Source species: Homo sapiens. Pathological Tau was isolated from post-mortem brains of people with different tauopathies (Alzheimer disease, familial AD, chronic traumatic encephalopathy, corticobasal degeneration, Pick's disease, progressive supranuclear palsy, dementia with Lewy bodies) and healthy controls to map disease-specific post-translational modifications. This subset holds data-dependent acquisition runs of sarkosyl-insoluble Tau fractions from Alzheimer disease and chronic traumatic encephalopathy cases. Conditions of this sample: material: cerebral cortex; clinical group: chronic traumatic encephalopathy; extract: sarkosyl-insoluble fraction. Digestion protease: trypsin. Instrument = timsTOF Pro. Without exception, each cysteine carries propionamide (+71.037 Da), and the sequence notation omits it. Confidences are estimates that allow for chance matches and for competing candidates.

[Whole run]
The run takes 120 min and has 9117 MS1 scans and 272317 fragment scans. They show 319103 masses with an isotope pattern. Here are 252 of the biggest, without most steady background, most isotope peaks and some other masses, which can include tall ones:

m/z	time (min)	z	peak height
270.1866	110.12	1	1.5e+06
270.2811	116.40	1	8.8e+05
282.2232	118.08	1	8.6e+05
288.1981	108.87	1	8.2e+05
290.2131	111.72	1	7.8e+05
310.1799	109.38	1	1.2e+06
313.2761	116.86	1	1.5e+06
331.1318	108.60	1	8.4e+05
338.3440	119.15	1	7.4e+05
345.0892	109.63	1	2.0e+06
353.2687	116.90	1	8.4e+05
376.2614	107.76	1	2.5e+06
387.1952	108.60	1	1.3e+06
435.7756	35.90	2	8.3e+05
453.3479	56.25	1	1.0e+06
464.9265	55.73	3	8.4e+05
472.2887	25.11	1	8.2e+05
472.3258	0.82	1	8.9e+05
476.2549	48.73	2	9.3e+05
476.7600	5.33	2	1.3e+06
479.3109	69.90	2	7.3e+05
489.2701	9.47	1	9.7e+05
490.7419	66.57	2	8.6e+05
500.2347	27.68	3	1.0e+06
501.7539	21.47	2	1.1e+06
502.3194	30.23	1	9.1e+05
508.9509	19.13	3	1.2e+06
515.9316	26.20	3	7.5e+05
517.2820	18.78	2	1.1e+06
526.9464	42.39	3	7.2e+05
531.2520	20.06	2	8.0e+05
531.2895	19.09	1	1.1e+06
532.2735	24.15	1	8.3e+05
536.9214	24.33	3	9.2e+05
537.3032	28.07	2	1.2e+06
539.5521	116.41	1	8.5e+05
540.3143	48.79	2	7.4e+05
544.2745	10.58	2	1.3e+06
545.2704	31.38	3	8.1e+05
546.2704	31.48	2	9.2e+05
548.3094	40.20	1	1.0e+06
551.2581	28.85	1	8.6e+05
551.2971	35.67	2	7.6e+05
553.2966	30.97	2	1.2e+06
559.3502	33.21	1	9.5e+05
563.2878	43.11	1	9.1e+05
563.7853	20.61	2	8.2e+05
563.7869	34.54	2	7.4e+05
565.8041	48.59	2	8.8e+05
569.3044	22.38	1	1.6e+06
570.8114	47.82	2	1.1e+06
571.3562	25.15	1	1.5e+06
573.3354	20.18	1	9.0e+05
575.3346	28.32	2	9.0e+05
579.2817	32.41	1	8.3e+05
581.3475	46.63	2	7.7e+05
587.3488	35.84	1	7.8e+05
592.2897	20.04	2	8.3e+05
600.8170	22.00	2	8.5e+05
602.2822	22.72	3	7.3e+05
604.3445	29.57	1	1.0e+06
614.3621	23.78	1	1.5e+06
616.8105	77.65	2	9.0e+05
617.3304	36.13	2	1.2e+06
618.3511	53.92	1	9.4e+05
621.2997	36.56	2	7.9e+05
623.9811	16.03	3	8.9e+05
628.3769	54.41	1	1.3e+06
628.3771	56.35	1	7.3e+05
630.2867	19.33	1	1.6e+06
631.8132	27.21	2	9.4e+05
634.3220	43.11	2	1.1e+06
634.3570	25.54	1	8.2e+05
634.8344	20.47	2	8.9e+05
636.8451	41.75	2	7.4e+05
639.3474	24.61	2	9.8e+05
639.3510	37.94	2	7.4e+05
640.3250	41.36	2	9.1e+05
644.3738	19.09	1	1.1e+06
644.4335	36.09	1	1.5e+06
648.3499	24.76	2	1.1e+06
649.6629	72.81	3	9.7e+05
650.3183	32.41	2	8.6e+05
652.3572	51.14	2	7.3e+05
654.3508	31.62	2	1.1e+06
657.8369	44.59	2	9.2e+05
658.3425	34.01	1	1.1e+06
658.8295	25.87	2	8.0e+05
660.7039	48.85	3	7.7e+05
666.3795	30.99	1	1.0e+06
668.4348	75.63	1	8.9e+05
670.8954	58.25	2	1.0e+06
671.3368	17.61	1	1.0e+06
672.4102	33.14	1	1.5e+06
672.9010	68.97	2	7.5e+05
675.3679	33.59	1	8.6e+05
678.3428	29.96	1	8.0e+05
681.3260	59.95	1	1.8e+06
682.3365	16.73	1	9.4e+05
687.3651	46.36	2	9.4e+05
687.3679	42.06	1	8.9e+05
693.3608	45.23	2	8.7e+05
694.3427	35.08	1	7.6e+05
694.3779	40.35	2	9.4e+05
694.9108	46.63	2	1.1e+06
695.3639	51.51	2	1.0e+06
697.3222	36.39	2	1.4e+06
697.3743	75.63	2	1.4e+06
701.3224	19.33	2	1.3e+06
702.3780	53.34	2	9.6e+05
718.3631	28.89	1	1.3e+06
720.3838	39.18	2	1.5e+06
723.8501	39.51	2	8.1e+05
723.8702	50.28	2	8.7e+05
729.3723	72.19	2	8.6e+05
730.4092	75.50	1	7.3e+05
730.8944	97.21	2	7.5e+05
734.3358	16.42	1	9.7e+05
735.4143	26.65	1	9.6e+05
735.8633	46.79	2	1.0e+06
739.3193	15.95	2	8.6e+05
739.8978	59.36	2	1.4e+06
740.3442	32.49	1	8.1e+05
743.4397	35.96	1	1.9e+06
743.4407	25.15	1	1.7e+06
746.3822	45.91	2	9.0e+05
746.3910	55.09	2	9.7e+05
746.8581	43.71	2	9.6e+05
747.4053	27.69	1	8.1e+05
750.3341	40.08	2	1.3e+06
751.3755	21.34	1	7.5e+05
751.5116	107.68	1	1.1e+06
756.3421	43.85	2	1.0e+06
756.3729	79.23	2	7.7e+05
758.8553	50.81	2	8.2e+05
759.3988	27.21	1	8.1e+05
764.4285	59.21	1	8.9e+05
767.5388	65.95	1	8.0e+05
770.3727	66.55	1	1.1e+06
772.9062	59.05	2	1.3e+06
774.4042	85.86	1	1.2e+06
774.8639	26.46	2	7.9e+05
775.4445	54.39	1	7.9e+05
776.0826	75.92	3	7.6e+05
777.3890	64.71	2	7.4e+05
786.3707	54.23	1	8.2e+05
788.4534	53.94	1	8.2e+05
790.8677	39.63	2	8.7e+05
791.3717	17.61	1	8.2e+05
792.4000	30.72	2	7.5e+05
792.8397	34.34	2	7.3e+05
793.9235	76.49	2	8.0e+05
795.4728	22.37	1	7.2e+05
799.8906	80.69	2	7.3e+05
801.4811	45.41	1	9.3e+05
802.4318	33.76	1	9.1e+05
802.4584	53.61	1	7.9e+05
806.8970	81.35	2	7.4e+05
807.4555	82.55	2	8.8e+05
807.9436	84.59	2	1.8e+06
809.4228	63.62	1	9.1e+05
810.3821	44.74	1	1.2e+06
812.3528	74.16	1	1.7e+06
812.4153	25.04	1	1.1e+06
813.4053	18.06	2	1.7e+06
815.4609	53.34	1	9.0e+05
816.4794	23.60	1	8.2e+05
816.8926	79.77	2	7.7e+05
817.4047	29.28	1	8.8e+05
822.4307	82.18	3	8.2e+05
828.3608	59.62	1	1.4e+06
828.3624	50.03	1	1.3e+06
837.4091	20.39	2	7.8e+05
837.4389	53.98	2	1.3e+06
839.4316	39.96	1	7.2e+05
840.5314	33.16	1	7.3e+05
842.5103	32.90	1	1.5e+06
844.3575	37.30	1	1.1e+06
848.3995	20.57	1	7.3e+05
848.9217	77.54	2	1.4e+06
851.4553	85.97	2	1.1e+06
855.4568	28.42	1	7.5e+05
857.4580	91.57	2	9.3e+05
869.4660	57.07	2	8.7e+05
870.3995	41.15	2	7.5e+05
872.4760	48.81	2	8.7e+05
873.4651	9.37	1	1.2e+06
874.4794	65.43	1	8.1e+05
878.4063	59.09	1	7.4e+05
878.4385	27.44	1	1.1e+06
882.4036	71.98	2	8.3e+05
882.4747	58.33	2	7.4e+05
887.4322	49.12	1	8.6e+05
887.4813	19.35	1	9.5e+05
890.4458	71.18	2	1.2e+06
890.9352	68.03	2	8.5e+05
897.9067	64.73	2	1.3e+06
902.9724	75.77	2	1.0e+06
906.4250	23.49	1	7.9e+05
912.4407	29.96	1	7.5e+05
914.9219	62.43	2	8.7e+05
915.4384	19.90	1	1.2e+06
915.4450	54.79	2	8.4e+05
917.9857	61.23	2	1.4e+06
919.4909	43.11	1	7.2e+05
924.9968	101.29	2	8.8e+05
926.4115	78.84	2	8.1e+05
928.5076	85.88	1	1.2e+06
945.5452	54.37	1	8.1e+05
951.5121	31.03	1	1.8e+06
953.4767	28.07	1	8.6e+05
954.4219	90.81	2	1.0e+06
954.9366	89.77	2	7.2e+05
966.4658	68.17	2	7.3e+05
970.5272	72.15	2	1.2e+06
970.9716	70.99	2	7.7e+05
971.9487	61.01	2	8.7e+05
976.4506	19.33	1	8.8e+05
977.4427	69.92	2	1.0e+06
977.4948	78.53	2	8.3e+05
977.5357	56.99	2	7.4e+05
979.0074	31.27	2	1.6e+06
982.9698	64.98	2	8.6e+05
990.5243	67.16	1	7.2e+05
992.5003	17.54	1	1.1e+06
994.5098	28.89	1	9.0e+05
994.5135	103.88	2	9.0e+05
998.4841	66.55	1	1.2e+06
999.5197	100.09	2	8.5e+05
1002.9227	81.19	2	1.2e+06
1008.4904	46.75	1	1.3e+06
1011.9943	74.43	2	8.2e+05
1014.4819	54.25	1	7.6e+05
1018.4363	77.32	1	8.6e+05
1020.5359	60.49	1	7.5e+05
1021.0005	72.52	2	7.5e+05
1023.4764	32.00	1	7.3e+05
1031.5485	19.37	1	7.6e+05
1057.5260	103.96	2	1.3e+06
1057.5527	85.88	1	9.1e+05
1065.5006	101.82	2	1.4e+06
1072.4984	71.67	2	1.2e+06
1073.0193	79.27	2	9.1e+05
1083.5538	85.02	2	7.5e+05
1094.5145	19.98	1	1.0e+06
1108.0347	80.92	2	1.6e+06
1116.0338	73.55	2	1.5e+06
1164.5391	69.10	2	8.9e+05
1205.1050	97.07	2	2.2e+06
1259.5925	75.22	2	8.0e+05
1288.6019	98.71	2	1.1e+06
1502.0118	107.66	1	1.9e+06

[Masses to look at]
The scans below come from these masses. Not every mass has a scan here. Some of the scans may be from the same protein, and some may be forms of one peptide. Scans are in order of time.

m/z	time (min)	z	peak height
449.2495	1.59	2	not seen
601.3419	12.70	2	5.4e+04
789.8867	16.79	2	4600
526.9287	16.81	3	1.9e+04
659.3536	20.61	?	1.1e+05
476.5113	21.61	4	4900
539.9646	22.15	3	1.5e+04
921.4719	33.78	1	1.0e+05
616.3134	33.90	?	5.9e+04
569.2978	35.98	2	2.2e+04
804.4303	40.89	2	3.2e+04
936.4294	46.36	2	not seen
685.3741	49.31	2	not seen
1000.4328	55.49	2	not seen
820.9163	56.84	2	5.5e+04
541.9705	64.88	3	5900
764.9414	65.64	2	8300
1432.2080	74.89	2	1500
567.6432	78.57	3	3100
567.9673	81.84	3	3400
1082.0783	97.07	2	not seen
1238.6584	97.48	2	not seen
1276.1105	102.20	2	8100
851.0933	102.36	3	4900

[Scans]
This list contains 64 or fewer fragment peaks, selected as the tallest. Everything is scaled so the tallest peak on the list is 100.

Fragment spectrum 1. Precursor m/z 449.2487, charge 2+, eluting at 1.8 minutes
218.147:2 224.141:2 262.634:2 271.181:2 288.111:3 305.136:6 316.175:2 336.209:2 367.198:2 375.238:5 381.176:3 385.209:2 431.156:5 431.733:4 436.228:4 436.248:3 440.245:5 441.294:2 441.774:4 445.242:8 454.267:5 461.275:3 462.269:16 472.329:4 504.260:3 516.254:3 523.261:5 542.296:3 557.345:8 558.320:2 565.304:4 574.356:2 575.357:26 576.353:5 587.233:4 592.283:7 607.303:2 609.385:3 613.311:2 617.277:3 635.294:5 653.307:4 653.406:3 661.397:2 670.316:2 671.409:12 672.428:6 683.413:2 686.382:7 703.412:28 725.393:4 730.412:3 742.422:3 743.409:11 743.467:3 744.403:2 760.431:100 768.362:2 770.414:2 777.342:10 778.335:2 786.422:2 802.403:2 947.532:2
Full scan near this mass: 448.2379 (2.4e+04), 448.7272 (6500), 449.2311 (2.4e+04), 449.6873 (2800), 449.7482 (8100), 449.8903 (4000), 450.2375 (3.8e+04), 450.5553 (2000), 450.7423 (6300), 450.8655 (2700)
Fragment assignments:
* 271.181 = y2-NH3
* 305.136 = b3-H2O
* 375.238 = y3
* 436.228 = b4
* 440.245 = precursor-H2O(2+)
* 445.242 = y4-NH3
* 462.269 = y4
* 523.261 = b5
* 557.345 = y5-H2O
* 558.320 = y5-NH3
* 575.357 = y5
* 592.283 = b6-H2O
* 686.382 = y6-NH3
* 703.412 = y6
* 742.422 = y7-H2O
* 743.409 = y7-NH3
* 760.431 = y7
Ranking:
#1 HGQLSSLR (99%)

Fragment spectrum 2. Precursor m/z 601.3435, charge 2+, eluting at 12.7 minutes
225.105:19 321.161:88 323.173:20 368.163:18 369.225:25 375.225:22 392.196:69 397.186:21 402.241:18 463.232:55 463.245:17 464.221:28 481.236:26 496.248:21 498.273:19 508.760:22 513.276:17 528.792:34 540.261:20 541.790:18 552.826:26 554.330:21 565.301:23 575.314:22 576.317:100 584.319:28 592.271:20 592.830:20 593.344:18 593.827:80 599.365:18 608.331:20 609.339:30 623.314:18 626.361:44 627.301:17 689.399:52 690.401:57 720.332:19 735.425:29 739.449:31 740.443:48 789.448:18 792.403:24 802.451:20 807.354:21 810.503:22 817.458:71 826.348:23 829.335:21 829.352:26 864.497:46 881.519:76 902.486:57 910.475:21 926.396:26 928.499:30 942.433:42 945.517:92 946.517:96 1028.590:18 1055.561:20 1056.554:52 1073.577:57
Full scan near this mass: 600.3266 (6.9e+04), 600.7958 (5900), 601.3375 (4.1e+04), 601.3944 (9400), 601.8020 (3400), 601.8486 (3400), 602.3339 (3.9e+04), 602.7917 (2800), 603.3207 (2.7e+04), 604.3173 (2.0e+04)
Fragment assignments:
* 321.161 = y2
* 392.196 = y3
* 463.232 = y4
* 496.248 = b4-NH3
* 513.276 = b4
* 576.317 = y5
* 592.830 = precursor-NH3(2+)
* 609.339 = b5-NH3
* 626.361 = b5
* 689.399 = y6
* 739.449 = b6
* 817.458 = y7
* 864.497 = b8-NH3
* 881.519 = b8
* 928.499 = y8-NH3
* 945.517 = y8
* 946.517 = y8 isotope
* 1055.561 = b9
* 1056.554 = y9-NH3
* 1073.577 = y9
Ranking:
#1 KQQQLLAACK (99%)

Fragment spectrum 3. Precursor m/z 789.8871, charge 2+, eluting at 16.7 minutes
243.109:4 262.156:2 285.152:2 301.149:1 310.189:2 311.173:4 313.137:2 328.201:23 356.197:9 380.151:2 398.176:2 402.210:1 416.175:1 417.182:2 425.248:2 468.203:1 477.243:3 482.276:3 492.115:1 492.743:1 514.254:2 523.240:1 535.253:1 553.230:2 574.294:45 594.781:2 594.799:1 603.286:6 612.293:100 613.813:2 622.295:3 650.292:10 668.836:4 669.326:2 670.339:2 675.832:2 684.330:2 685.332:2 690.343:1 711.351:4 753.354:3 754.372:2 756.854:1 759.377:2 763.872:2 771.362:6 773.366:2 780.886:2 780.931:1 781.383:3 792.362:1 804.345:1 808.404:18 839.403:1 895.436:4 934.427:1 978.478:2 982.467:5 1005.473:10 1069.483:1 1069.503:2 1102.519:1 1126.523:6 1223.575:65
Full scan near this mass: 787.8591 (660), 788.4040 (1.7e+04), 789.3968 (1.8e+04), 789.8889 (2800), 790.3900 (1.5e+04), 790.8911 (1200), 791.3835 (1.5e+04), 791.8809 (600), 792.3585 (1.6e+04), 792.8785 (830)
Fragment assignments:
* 243.109 = b4
* 262.156 = y2
* 356.197 = b5
* 402.210 = y4-H2O
* 416.175 = int PGSSS
* 477.243 = y5
* 535.253 = y11(2+)
* 574.294 = y6
* 603.286 = y13-H2O(2+)
* 612.293 = y13(2+)
* 668.836 = y14(2+)
* 684.330 = b9
* 711.351 = y7
* 753.354 = b10-H2O
* 754.372 = y17(2+)
* 771.362 = b10
* 780.886 = precursor-H2O(2+)
* 781.383 = precursor-H2O(2+) isotope
* 808.404 = y8
* 895.436 = y9
* 982.467 = y10
* 1005.473 = b12
* 1069.503 = y11
* 1102.519 = b13
* 1126.523 = y12
* 1223.575 = y13
Ranking:
#1 AGGGIPGSSSPHPGTGSR (99%)

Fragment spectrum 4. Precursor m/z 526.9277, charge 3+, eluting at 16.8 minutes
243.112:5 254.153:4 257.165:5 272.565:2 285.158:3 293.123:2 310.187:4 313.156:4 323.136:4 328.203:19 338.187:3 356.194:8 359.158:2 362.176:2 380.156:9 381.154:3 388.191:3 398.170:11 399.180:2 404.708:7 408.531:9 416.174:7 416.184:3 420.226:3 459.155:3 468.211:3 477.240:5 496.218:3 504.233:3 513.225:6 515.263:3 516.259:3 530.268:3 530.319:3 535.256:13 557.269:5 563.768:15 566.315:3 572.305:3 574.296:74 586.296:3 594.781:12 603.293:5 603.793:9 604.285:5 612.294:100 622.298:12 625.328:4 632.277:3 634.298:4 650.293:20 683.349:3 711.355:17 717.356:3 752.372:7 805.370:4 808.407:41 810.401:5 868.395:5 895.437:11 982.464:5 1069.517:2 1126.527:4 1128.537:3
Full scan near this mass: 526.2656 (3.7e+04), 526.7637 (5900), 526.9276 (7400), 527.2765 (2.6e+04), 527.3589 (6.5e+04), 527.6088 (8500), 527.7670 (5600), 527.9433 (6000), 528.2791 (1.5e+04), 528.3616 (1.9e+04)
The same neutral mass as scan 3, at another charge and at about the same time. The peaks in common include scan 3's y7, y8, y9, y10, y11, y11(2+), y12 and y13(2+).
Fragment assignments:
* 243.112 = b4
* 285.158 = int GGGI
* 338.187 = b5-H2O
* 356.194 = b5
* 359.158 = int SSSP
* 404.708 = y8(2+)
* 420.226 = y4
* 477.240 = y5
* 535.256 = y11(2+)
* 557.269 = y6-NH3
* 563.768 = y12(2+)
* 574.296 = y6
* 603.293 = y13-H2O(2+)
* 612.294 = y13(2+)
* 711.355 = y7
* 808.407 = y8
* 895.437 = y9
* 982.464 = y10
* 1069.517 = y11
* 1126.527 = y12
Ranking:
#1 AGGGIPGSSSPHPGTGSR (99%)

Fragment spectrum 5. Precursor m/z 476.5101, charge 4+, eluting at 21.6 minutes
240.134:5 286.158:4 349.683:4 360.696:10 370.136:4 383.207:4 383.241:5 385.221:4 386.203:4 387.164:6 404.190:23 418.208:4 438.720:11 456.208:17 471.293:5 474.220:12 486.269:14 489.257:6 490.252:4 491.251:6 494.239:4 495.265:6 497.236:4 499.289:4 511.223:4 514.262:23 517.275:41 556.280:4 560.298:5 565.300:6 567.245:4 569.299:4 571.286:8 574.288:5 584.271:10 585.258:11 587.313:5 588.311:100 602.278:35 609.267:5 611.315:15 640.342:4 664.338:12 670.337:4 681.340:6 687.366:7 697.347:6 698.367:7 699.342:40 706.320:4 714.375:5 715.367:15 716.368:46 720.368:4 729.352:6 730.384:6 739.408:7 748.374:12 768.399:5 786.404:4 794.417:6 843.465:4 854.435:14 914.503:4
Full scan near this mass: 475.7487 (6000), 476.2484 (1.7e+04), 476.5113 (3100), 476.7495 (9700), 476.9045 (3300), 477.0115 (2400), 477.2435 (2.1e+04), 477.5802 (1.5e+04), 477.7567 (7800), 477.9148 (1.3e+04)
Fragment assignments:
* 385.221 = b3
* 438.720 = b7(2+)
* 486.269 = a4
* 495.265 = b8(2+)
* 497.236 = b4-NH3
* 514.262 = b4
* 611.315 = b5
* 714.375 = b12-NH3(2+)
* 730.384 = y6
* 748.374 = b6
* 843.465 = y7
* 914.503 = y8
Ranking:
#1 ERVEPHQLAIDRPSQK (90%)

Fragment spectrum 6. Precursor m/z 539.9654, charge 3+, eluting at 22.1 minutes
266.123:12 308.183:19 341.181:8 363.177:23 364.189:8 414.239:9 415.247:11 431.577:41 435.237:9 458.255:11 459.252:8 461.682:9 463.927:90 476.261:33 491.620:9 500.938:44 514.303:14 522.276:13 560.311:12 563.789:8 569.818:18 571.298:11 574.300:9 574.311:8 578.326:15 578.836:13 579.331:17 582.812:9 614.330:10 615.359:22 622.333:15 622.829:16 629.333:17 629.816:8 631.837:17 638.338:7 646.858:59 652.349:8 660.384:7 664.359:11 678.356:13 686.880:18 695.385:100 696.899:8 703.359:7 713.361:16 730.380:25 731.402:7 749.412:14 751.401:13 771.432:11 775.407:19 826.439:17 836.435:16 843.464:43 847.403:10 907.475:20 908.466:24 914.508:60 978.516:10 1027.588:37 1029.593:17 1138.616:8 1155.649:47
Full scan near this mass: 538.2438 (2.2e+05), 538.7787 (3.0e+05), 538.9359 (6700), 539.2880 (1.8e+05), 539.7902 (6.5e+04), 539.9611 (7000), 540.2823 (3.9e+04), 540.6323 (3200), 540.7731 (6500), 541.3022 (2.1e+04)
Against scan 5, this peptide measures about 285.14 Da lighter. The peaks in common include scan 5's y6, y7 and y8.
Fragment assignments:
* 266.123 = int HQ
* 308.183 = y5(2+)
* 363.177 = int PHQ
* 431.577 = y11(3+)
* 459.252 = y4
* 463.927 = y12(3+)
* 476.261 = int PHQL
* 514.303 = y9(2+)
* 569.818 = y10-NH3(2+)
* 578.326 = y10(2+)
* 615.359 = y5
* 638.338 = y11-NH3(2+)
* 646.858 = y11(2+)
* 660.384 = int PHQLAI
* 686.880 = y12-NH3(2+)
* 695.385 = y12(2+)
* 713.361 = y6-NH3
* 730.380 = y6
* 751.401 = y13-NH3(2+)
* 775.407 = b7
* 826.439 = y7-NH3
* 843.464 = y7
* 914.508 = y8
* 1027.588 = y9
* 1138.616 = y10-NH3
* 1155.649 = y10
Ranking:
#1 VEPHQLAIDRPSQK (99%)

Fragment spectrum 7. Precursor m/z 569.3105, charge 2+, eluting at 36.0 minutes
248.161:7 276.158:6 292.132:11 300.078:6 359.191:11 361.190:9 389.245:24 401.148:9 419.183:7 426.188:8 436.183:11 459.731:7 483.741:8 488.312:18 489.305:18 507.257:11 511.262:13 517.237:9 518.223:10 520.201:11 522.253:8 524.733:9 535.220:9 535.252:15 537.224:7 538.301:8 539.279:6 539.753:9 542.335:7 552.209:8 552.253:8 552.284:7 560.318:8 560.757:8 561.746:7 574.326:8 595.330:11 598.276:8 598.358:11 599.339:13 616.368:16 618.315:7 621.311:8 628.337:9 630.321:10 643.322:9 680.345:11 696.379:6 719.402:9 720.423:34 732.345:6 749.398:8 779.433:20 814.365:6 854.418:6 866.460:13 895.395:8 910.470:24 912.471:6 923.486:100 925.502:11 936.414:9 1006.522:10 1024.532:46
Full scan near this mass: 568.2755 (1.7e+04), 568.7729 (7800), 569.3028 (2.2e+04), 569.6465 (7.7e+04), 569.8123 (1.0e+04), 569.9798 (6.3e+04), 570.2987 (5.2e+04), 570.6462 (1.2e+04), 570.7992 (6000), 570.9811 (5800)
Fragment assignments:
* 276.158 = y2
* 359.191 = b4
* 389.245 = y3
* 436.183 = int GSYQ
* 488.312 = y4
* 522.253 = b5
* 598.358 = y5-H2O
* 599.339 = y5-NH3
* 616.368 = y5
* 732.345 = b7-NH3
* 779.433 = y6
* 866.460 = y7
* 923.486 = y8
* 1006.522 = y9-H2O
* 1024.532 = y9
Ranking:
#1 LTGSYQVLEK (99%)

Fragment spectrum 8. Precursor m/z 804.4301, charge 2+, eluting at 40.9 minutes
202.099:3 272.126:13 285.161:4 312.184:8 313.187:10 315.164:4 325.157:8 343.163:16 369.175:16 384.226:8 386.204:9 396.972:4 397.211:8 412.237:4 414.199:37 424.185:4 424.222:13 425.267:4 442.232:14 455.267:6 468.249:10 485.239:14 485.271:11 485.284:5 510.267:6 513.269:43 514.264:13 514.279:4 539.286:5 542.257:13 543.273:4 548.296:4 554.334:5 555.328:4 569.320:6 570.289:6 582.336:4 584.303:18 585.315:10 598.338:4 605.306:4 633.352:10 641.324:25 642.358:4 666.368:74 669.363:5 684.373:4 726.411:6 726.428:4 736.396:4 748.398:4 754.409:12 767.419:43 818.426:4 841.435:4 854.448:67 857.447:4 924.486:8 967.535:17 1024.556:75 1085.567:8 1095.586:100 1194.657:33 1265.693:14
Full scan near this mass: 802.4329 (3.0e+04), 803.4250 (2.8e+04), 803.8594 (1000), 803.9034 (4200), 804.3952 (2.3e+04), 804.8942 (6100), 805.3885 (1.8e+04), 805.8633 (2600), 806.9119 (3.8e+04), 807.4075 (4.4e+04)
Fragment assignments:
* 272.126 = b3
* 312.184 = y2
* 313.187 = int AAAV
* 315.164 = a4
* 343.163 = b4
* 386.204 = a5
* 414.199 = b5
* 425.267 = y3
* 485.271 = a6
* 513.269 = b6
* 539.286 = y11-H2O(2+)
* 548.296 = y11(2+)
* 569.320 = y5
* 584.303 = b7
* 633.352 = y13(2+)
* 641.324 = b8
* 666.368 = y6
* 726.411 = a9
* 736.396 = b9-H2O
* 754.409 = b9
* 767.419 = y7
* 841.435 = b10
* 854.448 = y8
* 924.486 = b11-H2O
* 967.535 = y9
* 1024.556 = y10
* 1095.586 = y11
* 1194.657 = y12
* 1265.693 = y13
Ranking:
#1 AEAAAVAGLSTPGSLHR (99%)

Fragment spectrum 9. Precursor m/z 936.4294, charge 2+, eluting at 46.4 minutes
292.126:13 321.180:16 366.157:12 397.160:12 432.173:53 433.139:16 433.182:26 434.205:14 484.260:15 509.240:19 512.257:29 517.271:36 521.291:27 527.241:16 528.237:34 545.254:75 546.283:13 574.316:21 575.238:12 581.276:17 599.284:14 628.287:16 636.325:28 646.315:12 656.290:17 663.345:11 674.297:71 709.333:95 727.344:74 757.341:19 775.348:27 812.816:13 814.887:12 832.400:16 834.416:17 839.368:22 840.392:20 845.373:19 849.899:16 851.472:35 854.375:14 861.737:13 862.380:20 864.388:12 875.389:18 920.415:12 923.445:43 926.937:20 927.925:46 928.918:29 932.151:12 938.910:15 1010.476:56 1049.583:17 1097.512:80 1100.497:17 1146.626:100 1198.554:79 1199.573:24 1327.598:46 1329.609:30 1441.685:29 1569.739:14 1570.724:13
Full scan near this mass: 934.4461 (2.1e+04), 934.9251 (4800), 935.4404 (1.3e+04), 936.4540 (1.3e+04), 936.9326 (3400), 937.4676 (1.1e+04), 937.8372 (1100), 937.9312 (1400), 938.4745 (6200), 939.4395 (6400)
Fragment assignments:
* 321.180 = y3
* 432.173 = b4
* 521.291 = y5
* 527.241 = b5-H2O
* 528.237 = b5-NH3
* 545.254 = b5
* 636.325 = y6
* 656.290 = b6-H2O
* 674.297 = b6
* 757.341 = b7-H2O
* 775.348 = b7
* 840.392 = y15-H2O(2+)
* 862.380 = b8
* 923.445 = y8
* 927.925 = precursor-NH3(2+)
* 1010.476 = y9
* 1097.512 = y10
* 1198.554 = y11
* 1327.598 = y12
* 1569.739 = y14
Ranking:
#1 SSQEIETSSCLDSLSSK (99%)

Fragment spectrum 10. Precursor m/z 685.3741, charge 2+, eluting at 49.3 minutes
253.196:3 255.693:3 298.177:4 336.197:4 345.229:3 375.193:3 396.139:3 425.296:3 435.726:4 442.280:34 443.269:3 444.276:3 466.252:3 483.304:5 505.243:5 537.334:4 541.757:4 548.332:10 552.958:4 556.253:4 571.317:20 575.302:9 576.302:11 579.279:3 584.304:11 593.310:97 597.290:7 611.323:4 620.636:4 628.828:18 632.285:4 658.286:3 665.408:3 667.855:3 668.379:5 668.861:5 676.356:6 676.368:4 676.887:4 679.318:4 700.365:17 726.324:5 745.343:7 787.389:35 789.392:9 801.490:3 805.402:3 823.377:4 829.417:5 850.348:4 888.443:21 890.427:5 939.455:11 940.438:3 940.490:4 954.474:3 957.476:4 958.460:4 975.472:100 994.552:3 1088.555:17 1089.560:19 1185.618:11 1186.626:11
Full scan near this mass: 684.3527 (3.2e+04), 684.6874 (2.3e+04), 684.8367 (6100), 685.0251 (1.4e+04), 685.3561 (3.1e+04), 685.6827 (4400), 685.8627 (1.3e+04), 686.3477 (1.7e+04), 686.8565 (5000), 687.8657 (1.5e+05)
Fragment assignments:
* 298.177 = int PLS
* 345.229 = y3
* 435.726 = y8-H2O(2+)
* 442.280 = y4
* 571.317 = y5
* 584.304 = y11-H2O(2+)
* 593.310 = y11(2+)
* 628.828 = y12(2+)
* 676.368 = precursor-H2O(2+)
* 700.365 = y6
* 787.389 = y7
* 888.443 = y8
* 957.476 = y9-H2O
* 958.460 = y9-NH3
* 975.472 = y9
* 1088.555 = y10
* 1089.560 = y10 isotope
* 1185.618 = y11
* 1186.626 = y11 isotope
Ranking:
#1 LAPLSTSEEPLGR (99%)

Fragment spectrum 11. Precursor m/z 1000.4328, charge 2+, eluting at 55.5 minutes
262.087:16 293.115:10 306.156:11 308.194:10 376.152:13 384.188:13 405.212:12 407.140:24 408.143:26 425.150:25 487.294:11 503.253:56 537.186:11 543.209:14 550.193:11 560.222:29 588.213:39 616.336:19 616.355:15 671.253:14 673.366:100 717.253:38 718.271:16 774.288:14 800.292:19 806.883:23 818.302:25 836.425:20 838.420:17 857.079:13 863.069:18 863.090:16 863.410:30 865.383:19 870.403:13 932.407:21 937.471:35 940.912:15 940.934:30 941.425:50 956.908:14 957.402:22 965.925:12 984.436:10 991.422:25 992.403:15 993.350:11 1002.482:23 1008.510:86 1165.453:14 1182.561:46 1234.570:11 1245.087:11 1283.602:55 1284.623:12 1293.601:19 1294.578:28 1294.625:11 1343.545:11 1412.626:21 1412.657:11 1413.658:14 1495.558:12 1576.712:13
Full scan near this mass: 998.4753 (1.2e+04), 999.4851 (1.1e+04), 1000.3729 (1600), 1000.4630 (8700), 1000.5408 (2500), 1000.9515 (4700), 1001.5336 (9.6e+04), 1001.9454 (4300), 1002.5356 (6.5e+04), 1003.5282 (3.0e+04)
Fragment assignments:
* 262.087 = b2
* 293.115 = int YE
* 407.140 = b3-H2O
* 425.150 = b3
* 503.253 = y4
* 543.209 = int SYYE
* 588.213 = b4
* 616.336 = y5
* 673.366 = y6
* 717.253 = b5
* 800.292 = b6-H2O
* 818.302 = b6
* 836.425 = y7
* 937.471 = y8
* 991.422 = precursor-H2O(2+)
* 1008.510 = y9
* 1182.561 = y10
* 1283.602 = y11
* 1412.657 = y12
* 1413.658 = y12 isotope
Ranking:
#1 CSYYETCATYGLNVDR (99%)

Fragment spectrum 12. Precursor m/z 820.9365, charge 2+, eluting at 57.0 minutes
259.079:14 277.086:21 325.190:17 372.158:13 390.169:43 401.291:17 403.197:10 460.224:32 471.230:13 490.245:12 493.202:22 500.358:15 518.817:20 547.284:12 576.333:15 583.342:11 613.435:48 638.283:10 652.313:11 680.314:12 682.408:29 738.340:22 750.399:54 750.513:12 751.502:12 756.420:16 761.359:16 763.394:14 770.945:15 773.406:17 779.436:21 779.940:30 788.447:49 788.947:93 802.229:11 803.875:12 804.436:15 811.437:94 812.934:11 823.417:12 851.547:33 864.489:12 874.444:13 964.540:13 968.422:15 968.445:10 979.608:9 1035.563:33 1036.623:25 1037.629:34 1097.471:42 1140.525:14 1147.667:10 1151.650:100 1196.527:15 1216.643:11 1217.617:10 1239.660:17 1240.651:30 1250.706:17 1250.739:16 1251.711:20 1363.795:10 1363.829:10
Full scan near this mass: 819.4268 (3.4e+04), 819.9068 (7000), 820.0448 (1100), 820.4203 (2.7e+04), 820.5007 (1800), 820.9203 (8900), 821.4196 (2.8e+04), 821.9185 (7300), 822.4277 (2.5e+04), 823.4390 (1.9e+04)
Fragment assignments:
* 259.079 = b2-H2O
* 277.086 = b2
* 372.158 = b3-H2O
* 390.169 = b3
* 401.291 = y3
* 471.230 = b4-H2O
* 500.358 = y4
* 518.817 = y9(2+)
* 576.333 = y10(2+)
* 613.435 = y5
* 682.408 = y12(2+)
* 750.513 = y6
* 788.447 = precursor-CH4SO(2+)
* 788.947 = precursor-CH4SO(2+) isotope
* 811.437 = precursor-H2O(2+)
* 851.547 = y7
* 979.608 = y8
* 1036.623 = y9
* 1037.629 = y9 isotope
* 1140.525 = b10
* 1151.650 = y10
* 1250.706 = y11
* 1251.711 = y11 isotope
* 1363.795 = y12
Ranking:
#1 EM(+15.99)LVDGQTHLVLIR isolated at M+1 (90%)

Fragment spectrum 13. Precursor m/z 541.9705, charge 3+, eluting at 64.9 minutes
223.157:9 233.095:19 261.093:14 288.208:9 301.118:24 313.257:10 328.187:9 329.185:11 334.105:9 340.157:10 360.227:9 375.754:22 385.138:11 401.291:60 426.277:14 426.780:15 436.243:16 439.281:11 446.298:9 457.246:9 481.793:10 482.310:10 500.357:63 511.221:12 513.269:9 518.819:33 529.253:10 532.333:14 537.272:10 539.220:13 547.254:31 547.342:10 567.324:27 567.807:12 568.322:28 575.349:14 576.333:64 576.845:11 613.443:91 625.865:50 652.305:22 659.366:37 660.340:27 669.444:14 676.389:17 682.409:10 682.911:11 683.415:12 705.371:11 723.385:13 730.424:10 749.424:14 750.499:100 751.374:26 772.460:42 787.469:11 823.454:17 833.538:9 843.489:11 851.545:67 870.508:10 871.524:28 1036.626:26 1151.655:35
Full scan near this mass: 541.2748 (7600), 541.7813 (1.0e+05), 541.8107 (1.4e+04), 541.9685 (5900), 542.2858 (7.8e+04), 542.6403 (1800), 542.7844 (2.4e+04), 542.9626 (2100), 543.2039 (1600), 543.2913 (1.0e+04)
Fragment assignments:
* 233.095 = a2
* 261.093 = b2
* 288.208 = y2
* 301.118 = int DGQ
* 328.187 = int LVD
* 375.754 = y6(2+)
* 401.291 = y3
* 426.277 = y7(2+)
* 426.780 = y7(2+) isotope
* 481.793 = y8-NH3(2+)
* 500.357 = y4
* 518.819 = y9(2+)
* 567.324 = y10-H2O(2+)
* 576.333 = y10(2+)
* 613.443 = y5
* 625.865 = y11(2+)
* 660.340 = b12-NH3(2+)
* 682.409 = y12(2+)
* 682.911 = y12(2+) isotope
* 683.415 = y12(2+) 2nd isotope
* 750.499 = y6
* 833.538 = y7-H2O
* 851.545 = y7
* 1036.626 = y9
* 1151.655 = y10
Ranking:
#1 EMLVDGQTHLVLIR (99%)

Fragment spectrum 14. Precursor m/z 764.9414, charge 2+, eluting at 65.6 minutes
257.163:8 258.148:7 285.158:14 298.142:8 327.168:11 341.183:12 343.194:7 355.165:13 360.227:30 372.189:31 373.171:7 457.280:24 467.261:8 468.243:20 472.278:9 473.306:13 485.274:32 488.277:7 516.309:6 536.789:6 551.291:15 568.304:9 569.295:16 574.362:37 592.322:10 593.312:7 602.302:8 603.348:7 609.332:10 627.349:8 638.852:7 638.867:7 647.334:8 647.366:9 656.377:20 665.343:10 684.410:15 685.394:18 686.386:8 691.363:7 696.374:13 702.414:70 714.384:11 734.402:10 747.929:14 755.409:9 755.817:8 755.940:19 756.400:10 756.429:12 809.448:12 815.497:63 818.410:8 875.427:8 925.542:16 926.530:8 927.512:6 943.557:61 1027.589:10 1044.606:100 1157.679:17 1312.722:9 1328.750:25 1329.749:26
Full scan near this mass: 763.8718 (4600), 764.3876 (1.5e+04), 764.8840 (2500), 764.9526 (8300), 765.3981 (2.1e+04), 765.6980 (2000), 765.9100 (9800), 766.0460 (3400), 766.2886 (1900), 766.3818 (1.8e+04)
Fragment assignments:
* 258.148 = b3
* 285.158 = int IGN
* 343.194 = y3-NH3
* 355.165 = b4-NH3
* 360.227 = y3
* 372.189 = b4
* 457.280 = a5
* 467.261 = b5-H2O
* 468.243 = b5-NH3
* 472.278 = y8(2+)
* 473.306 = y4
* 485.274 = b5
* 568.304 = b6-H2O
* 569.295 = b6-NH3
* 574.362 = y5
* 656.377 = y12-NH3(2+)
* 684.410 = y6-H2O
* 685.394 = y6-NH3
* 686.386 = a7
* 696.374 = b7-H2O
* 702.414 = y6
* 714.384 = b7
* 755.940 = precursor-H2O(2+)
* 756.429 = precursor-NH3(2+)
* 809.448 = b8-H2O
* 815.497 = y7
* 925.542 = y8-H2O
* 926.530 = y8-NH3
* 943.557 = y8
* 1027.589 = y9-NH3
* 1044.606 = y9
* 1157.679 = y10
* 1328.750 = y12
* 1329.749 = y12 isotope
Ranking:
#1 SIGNLTQLQTLNVK (99%)

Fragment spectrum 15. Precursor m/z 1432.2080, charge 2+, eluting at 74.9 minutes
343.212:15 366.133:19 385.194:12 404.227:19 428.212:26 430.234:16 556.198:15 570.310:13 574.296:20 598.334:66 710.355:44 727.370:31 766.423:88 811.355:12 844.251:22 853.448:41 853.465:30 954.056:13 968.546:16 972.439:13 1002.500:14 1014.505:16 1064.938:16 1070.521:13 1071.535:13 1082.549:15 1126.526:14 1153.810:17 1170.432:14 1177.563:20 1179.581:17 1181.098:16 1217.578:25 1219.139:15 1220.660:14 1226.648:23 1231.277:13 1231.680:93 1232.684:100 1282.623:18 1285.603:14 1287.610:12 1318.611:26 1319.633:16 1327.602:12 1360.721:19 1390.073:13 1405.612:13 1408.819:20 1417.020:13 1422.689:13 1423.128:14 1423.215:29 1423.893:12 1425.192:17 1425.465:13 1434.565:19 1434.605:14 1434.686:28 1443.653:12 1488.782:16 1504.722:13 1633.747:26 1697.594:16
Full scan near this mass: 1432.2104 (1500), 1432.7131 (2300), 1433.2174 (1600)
Fragment assignments:
* 343.212 = y3
* 428.212 = b4
* 430.234 = y4
* 598.334 = y6
* 710.355 = b6-NH3
* 727.370 = b6
* 766.423 = y8
* 853.448 = y9
* 1002.500 = b9
* 1217.578 = b12
* 1231.680 = y13
* 1232.684 = y13 isotope
* 1318.611 = b13
* 1360.721 = y14
* 1423.215 = precursor-H2O(2+)
* 1488.782 = y16
Ranking:
#1 QDALWISTSSAGTGGAEPPALSPAPASPAR (90%)

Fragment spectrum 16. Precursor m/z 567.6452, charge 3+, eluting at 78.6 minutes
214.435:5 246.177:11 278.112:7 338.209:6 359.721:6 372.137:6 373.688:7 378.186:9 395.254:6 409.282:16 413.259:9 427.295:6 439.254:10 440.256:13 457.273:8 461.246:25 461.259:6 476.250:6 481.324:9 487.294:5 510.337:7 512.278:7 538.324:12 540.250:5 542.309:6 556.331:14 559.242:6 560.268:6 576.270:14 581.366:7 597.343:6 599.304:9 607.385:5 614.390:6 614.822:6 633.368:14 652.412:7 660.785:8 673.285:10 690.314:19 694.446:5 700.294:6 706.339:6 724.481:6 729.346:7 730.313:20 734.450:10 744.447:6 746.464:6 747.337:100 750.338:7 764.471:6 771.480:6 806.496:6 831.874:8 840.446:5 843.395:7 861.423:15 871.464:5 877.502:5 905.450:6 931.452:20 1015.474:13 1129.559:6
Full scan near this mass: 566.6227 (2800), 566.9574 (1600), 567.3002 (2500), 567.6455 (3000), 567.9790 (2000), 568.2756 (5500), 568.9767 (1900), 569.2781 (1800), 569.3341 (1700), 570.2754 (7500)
Fragment assignments:
* 439.254 = b4-H2O
* 457.273 = b4
* 461.246 = y4
* 538.324 = b5-H2O
* 556.331 = b5
* 559.242 = y5-NH3
* 576.270 = y5
* 673.285 = y6-NH3
* 690.314 = y6
* 730.313 = y7-NH3
* 747.337 = y7
* 843.395 = y8-NH3
* 931.452 = y9
* 1015.474 = y10-NH3
Ranking:
#1 ELTLVLTAIGNDTANR (90%)

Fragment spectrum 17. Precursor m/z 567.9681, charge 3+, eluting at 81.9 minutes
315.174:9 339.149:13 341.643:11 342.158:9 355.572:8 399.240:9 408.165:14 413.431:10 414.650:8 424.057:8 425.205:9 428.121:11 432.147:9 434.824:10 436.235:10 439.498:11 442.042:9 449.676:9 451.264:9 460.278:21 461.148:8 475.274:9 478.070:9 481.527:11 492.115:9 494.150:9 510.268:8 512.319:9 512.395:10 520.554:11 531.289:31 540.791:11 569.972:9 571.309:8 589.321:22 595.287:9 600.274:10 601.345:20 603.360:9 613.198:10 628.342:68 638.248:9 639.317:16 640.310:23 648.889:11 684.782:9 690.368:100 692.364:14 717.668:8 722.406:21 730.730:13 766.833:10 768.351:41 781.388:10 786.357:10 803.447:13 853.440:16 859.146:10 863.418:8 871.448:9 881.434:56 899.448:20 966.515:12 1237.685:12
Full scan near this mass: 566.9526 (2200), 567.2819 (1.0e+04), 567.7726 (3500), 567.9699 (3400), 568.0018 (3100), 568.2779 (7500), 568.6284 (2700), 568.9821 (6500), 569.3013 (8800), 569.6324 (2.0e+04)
Fragment assignments:
* 460.278 = y4
* 512.319 = int LREI
* 571.309 = y5-H2O
* 589.321 = y5
* 601.345 = y10(2+)
* 639.317 = b5-H2O
* 648.889 = y11-H2O(2+)
* 690.368 = y6
* 722.406 = y12(2+)
* 768.351 = b6-H2O
* 786.357 = b6
* 803.447 = y7
* 871.448 = a7
* 881.434 = b7-H2O
* 899.448 = b7
Ranking:
#1 EEELREILTELEAK (99%)

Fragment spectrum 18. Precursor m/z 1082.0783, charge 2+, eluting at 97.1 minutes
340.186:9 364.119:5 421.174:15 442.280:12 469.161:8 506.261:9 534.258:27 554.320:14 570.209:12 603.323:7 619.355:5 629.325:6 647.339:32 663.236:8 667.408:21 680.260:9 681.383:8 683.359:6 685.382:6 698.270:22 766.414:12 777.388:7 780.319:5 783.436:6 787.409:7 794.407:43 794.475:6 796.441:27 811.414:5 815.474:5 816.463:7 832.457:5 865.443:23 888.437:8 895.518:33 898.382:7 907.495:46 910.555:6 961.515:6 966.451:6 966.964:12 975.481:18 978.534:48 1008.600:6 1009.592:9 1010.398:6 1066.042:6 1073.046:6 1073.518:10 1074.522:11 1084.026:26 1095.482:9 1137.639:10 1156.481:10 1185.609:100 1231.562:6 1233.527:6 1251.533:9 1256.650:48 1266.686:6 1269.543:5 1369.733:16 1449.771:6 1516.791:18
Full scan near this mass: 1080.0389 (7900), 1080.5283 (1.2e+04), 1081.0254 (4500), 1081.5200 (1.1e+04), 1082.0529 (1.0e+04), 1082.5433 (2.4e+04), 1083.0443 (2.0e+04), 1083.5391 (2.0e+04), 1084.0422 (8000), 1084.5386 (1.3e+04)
Compared with scan 10, this peptide measures about 793.41 Da heavier. Shared peaks include scan 10's y4, y8, y9 and y11.
Fragment assignments:
* 340.186 = int EPL
* 421.174 = b3
* 442.280 = y4
* 506.261 = a4
* 534.258 = b4
* 629.325 = b5-H2O
* 647.339 = b5
* 685.382 = y13(2+)
* 766.414 = a6
* 777.388 = b6-NH3
* 787.409 = y7
* 794.407 = b6
* 888.437 = y8
* 907.495 = b7
* 961.515 = b8-NH3
* 975.481 = y9
* 978.534 = b8
* 1073.046 = precursor-H2O(2+)
* 1185.609 = y11
* 1256.650 = y12
* 1369.733 = y13
* 1516.791 = y14
Ranking:
#1 YEQLLFLAPLSTSEEPLGR (99%)

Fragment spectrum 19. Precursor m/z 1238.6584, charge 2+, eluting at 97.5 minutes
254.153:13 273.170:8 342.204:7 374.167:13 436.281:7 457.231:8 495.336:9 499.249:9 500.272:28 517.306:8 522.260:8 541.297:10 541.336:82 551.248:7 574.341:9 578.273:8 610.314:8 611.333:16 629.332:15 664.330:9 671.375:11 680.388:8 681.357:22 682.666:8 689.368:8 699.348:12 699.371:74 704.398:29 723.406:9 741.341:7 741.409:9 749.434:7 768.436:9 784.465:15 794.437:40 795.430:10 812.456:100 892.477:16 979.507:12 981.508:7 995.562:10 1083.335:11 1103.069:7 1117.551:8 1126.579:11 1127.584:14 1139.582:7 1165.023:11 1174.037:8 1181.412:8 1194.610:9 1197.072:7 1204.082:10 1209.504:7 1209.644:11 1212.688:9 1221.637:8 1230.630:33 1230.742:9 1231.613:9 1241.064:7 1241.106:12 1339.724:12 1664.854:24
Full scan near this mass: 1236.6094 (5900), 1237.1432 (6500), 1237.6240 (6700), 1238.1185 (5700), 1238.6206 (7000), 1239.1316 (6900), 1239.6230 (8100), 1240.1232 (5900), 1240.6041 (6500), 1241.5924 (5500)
Fragment assignments:
* 254.153 = b3-H2O
* 342.204 = int LLD
* 500.272 = b5
* 541.336 = y5
* 610.314 = b6-H2O
* 611.333 = y11-H2O(2+)
* 671.375 = a7
* 681.357 = b7-H2O
* 699.371 = b7
* 704.398 = y6
* 794.437 = b8-H2O
* 795.430 = b8-NH3
* 812.456 = b8
* 892.477 = y8
* 979.507 = y9
* 1103.069 = y20(2+)
* 1126.579 = y10
* 1127.584 = y10 isotope
* 1664.854 = y15
Ranking:
#1 ASLLDQALPNDVLFSSTYPSLPK (90%)

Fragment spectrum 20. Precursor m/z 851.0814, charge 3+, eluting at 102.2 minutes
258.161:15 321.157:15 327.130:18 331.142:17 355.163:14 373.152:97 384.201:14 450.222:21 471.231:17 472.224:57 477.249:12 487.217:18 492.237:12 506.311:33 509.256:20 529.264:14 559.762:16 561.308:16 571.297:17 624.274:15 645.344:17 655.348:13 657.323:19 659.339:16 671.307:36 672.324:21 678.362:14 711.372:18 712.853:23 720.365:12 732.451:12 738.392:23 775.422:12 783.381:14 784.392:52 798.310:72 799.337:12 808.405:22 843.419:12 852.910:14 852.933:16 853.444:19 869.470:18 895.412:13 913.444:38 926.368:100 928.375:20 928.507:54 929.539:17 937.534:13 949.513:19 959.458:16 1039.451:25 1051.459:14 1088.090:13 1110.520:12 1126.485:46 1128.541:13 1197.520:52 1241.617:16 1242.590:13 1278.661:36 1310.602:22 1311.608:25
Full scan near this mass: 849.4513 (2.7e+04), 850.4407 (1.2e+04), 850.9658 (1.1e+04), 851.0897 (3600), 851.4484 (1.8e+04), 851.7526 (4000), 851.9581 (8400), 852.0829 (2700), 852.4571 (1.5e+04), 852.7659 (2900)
Fragment assignments:
* 373.152 = b3
* 450.222 = y4
* 472.224 = b4
* 624.274 = y5
* 671.307 = b6
* 784.392 = b7
* 798.310 = y6
* 913.444 = b8
* 926.368 = y7
* 1039.451 = y8
* 1110.520 = b10-H2O
* 1126.485 = y9
* 1128.541 = b10
* 1197.520 = y10
* 1241.617 = b11
* 1310.602 = y11
* 1311.608 = y11 isotope
Ranking:
#1 DAWVQAIESQILASLQCCESSK (99%)

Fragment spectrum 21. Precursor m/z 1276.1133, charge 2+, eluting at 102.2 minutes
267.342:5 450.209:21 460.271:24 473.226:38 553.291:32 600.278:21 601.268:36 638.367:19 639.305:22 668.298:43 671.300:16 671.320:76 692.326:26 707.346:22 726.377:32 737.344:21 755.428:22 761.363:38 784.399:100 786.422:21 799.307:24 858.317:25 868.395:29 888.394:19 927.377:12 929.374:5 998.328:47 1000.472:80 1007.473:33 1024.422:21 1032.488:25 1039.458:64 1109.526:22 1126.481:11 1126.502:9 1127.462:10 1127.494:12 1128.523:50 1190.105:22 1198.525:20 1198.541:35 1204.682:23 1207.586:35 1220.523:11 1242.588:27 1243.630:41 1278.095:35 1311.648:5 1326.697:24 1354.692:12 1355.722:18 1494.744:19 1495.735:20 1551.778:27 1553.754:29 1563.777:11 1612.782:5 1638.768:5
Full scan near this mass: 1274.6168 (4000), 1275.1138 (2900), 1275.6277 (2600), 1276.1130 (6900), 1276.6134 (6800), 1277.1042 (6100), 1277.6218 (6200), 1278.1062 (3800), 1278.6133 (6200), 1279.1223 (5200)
Same neutral mass as scan 20, in a different charge state and at about the same time. Recurring here: scan 20's b6, b7, b10, y8 and y9.
Fragment assignments:
* 600.278 = b5
* 671.320 = b6
* 784.399 = b7
* 1000.472 = b9
* 1039.458 = y8
* 1126.481 = y9
* 1127.494 = y9 isotope
* 1128.523 = b10
* 1326.697 = a12
* 1354.692 = b12
* 1494.744 = b14-H2O
* 1495.735 = b14-NH3
* 1551.778 = y13
* 1638.768 = y14
Ranking:
#1 DAWVQAIESQILASLQCCESSK (90%)

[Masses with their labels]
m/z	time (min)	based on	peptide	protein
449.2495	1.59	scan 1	HGQLSSLR	AGAP2
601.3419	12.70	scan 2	KQQQLLAACK	AGAP2
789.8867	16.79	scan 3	AGGGIPGSSSPHPGTGSR	AGAP2
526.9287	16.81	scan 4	AGGGIPGSSSPHPGTGSR	AGAP2
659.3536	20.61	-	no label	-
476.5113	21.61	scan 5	ERVEPHQLAIDRPSQK	ATAT1
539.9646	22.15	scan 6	VEPHQLAIDRPSQK	ATAT1
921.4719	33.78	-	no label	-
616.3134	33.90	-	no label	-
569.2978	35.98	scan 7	LTGSYQVLEK	AGAP2
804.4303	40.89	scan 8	AEAAAVAGLSTPGSLHR	AGAP2
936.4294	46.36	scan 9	SSQEIETSSCLDSLSSK	SIPA1L1
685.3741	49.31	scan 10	LAPLSTSEEPLGR	AGAP2
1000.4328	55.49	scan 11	CSYYETCATYGLNVDR	AGAP2
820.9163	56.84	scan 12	EM(+15.99)LVDGQTHLVLIR isolated at M+1	AGAP2
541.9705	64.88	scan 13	EMLVDGQTHLVLIR	AGAP2
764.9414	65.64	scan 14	SIGNLTQLQTLNVK	LRSAM1
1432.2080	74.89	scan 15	QDALWISTSSAGTGGAEPPALSPAPASPAR	AGAP2
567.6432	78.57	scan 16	ELTLVLTAIGNDTANR	AGAP2
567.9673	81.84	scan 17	EEELREILTELEAK	LRSAM1
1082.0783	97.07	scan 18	YEQLLFLAPLSTSEEPLGR	AGAP2
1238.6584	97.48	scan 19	ASLLDQALPNDVLFSSTYPSLPK	SIPA1L1
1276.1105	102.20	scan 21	DAWVQAIESQILASLQCCESSK	AGAP2
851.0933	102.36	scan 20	DAWVQAIESQILASLQCCESSK	AGAP2

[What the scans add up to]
- Scans 1, 2, 3, 4, 7, 8, 10, 11, 12, 13, 15, 16, 18, 20 and 21: 12 peptides of Arf-GAP with GTPase, ANK repeat and PH domain-containing protein 2 (AGAP2, Q99490). These scans cover residues 73-102, 159-176, 427-436, 445-458, 494-501, 542-557, 571-580, 625-641, 899-920, 994-1009 and 1038-1056 of its 1192 residues.
- Scans 5 and 6: 2 peptides of Alpha-tubulin N-acetyltransferase 1 (ATAT1, Q5SQI0). These scans cover residues 147-162 of its 421 residues.
- Scans 9 and 19: 2 peptides of Signal-induced proliferation-associated 1-like protein 1 (SIPA1L1, O43166). These scans cover residues 96-112 and 1602-1624 of its 1804 residues.
- Scans 14 and 17: 2 peptides of E3 ubiquitin-protein ligase LRSAM1 (LRSAM1, Q6UWE0). These scans cover residues 122-135 and 526-539 of its 723 residues.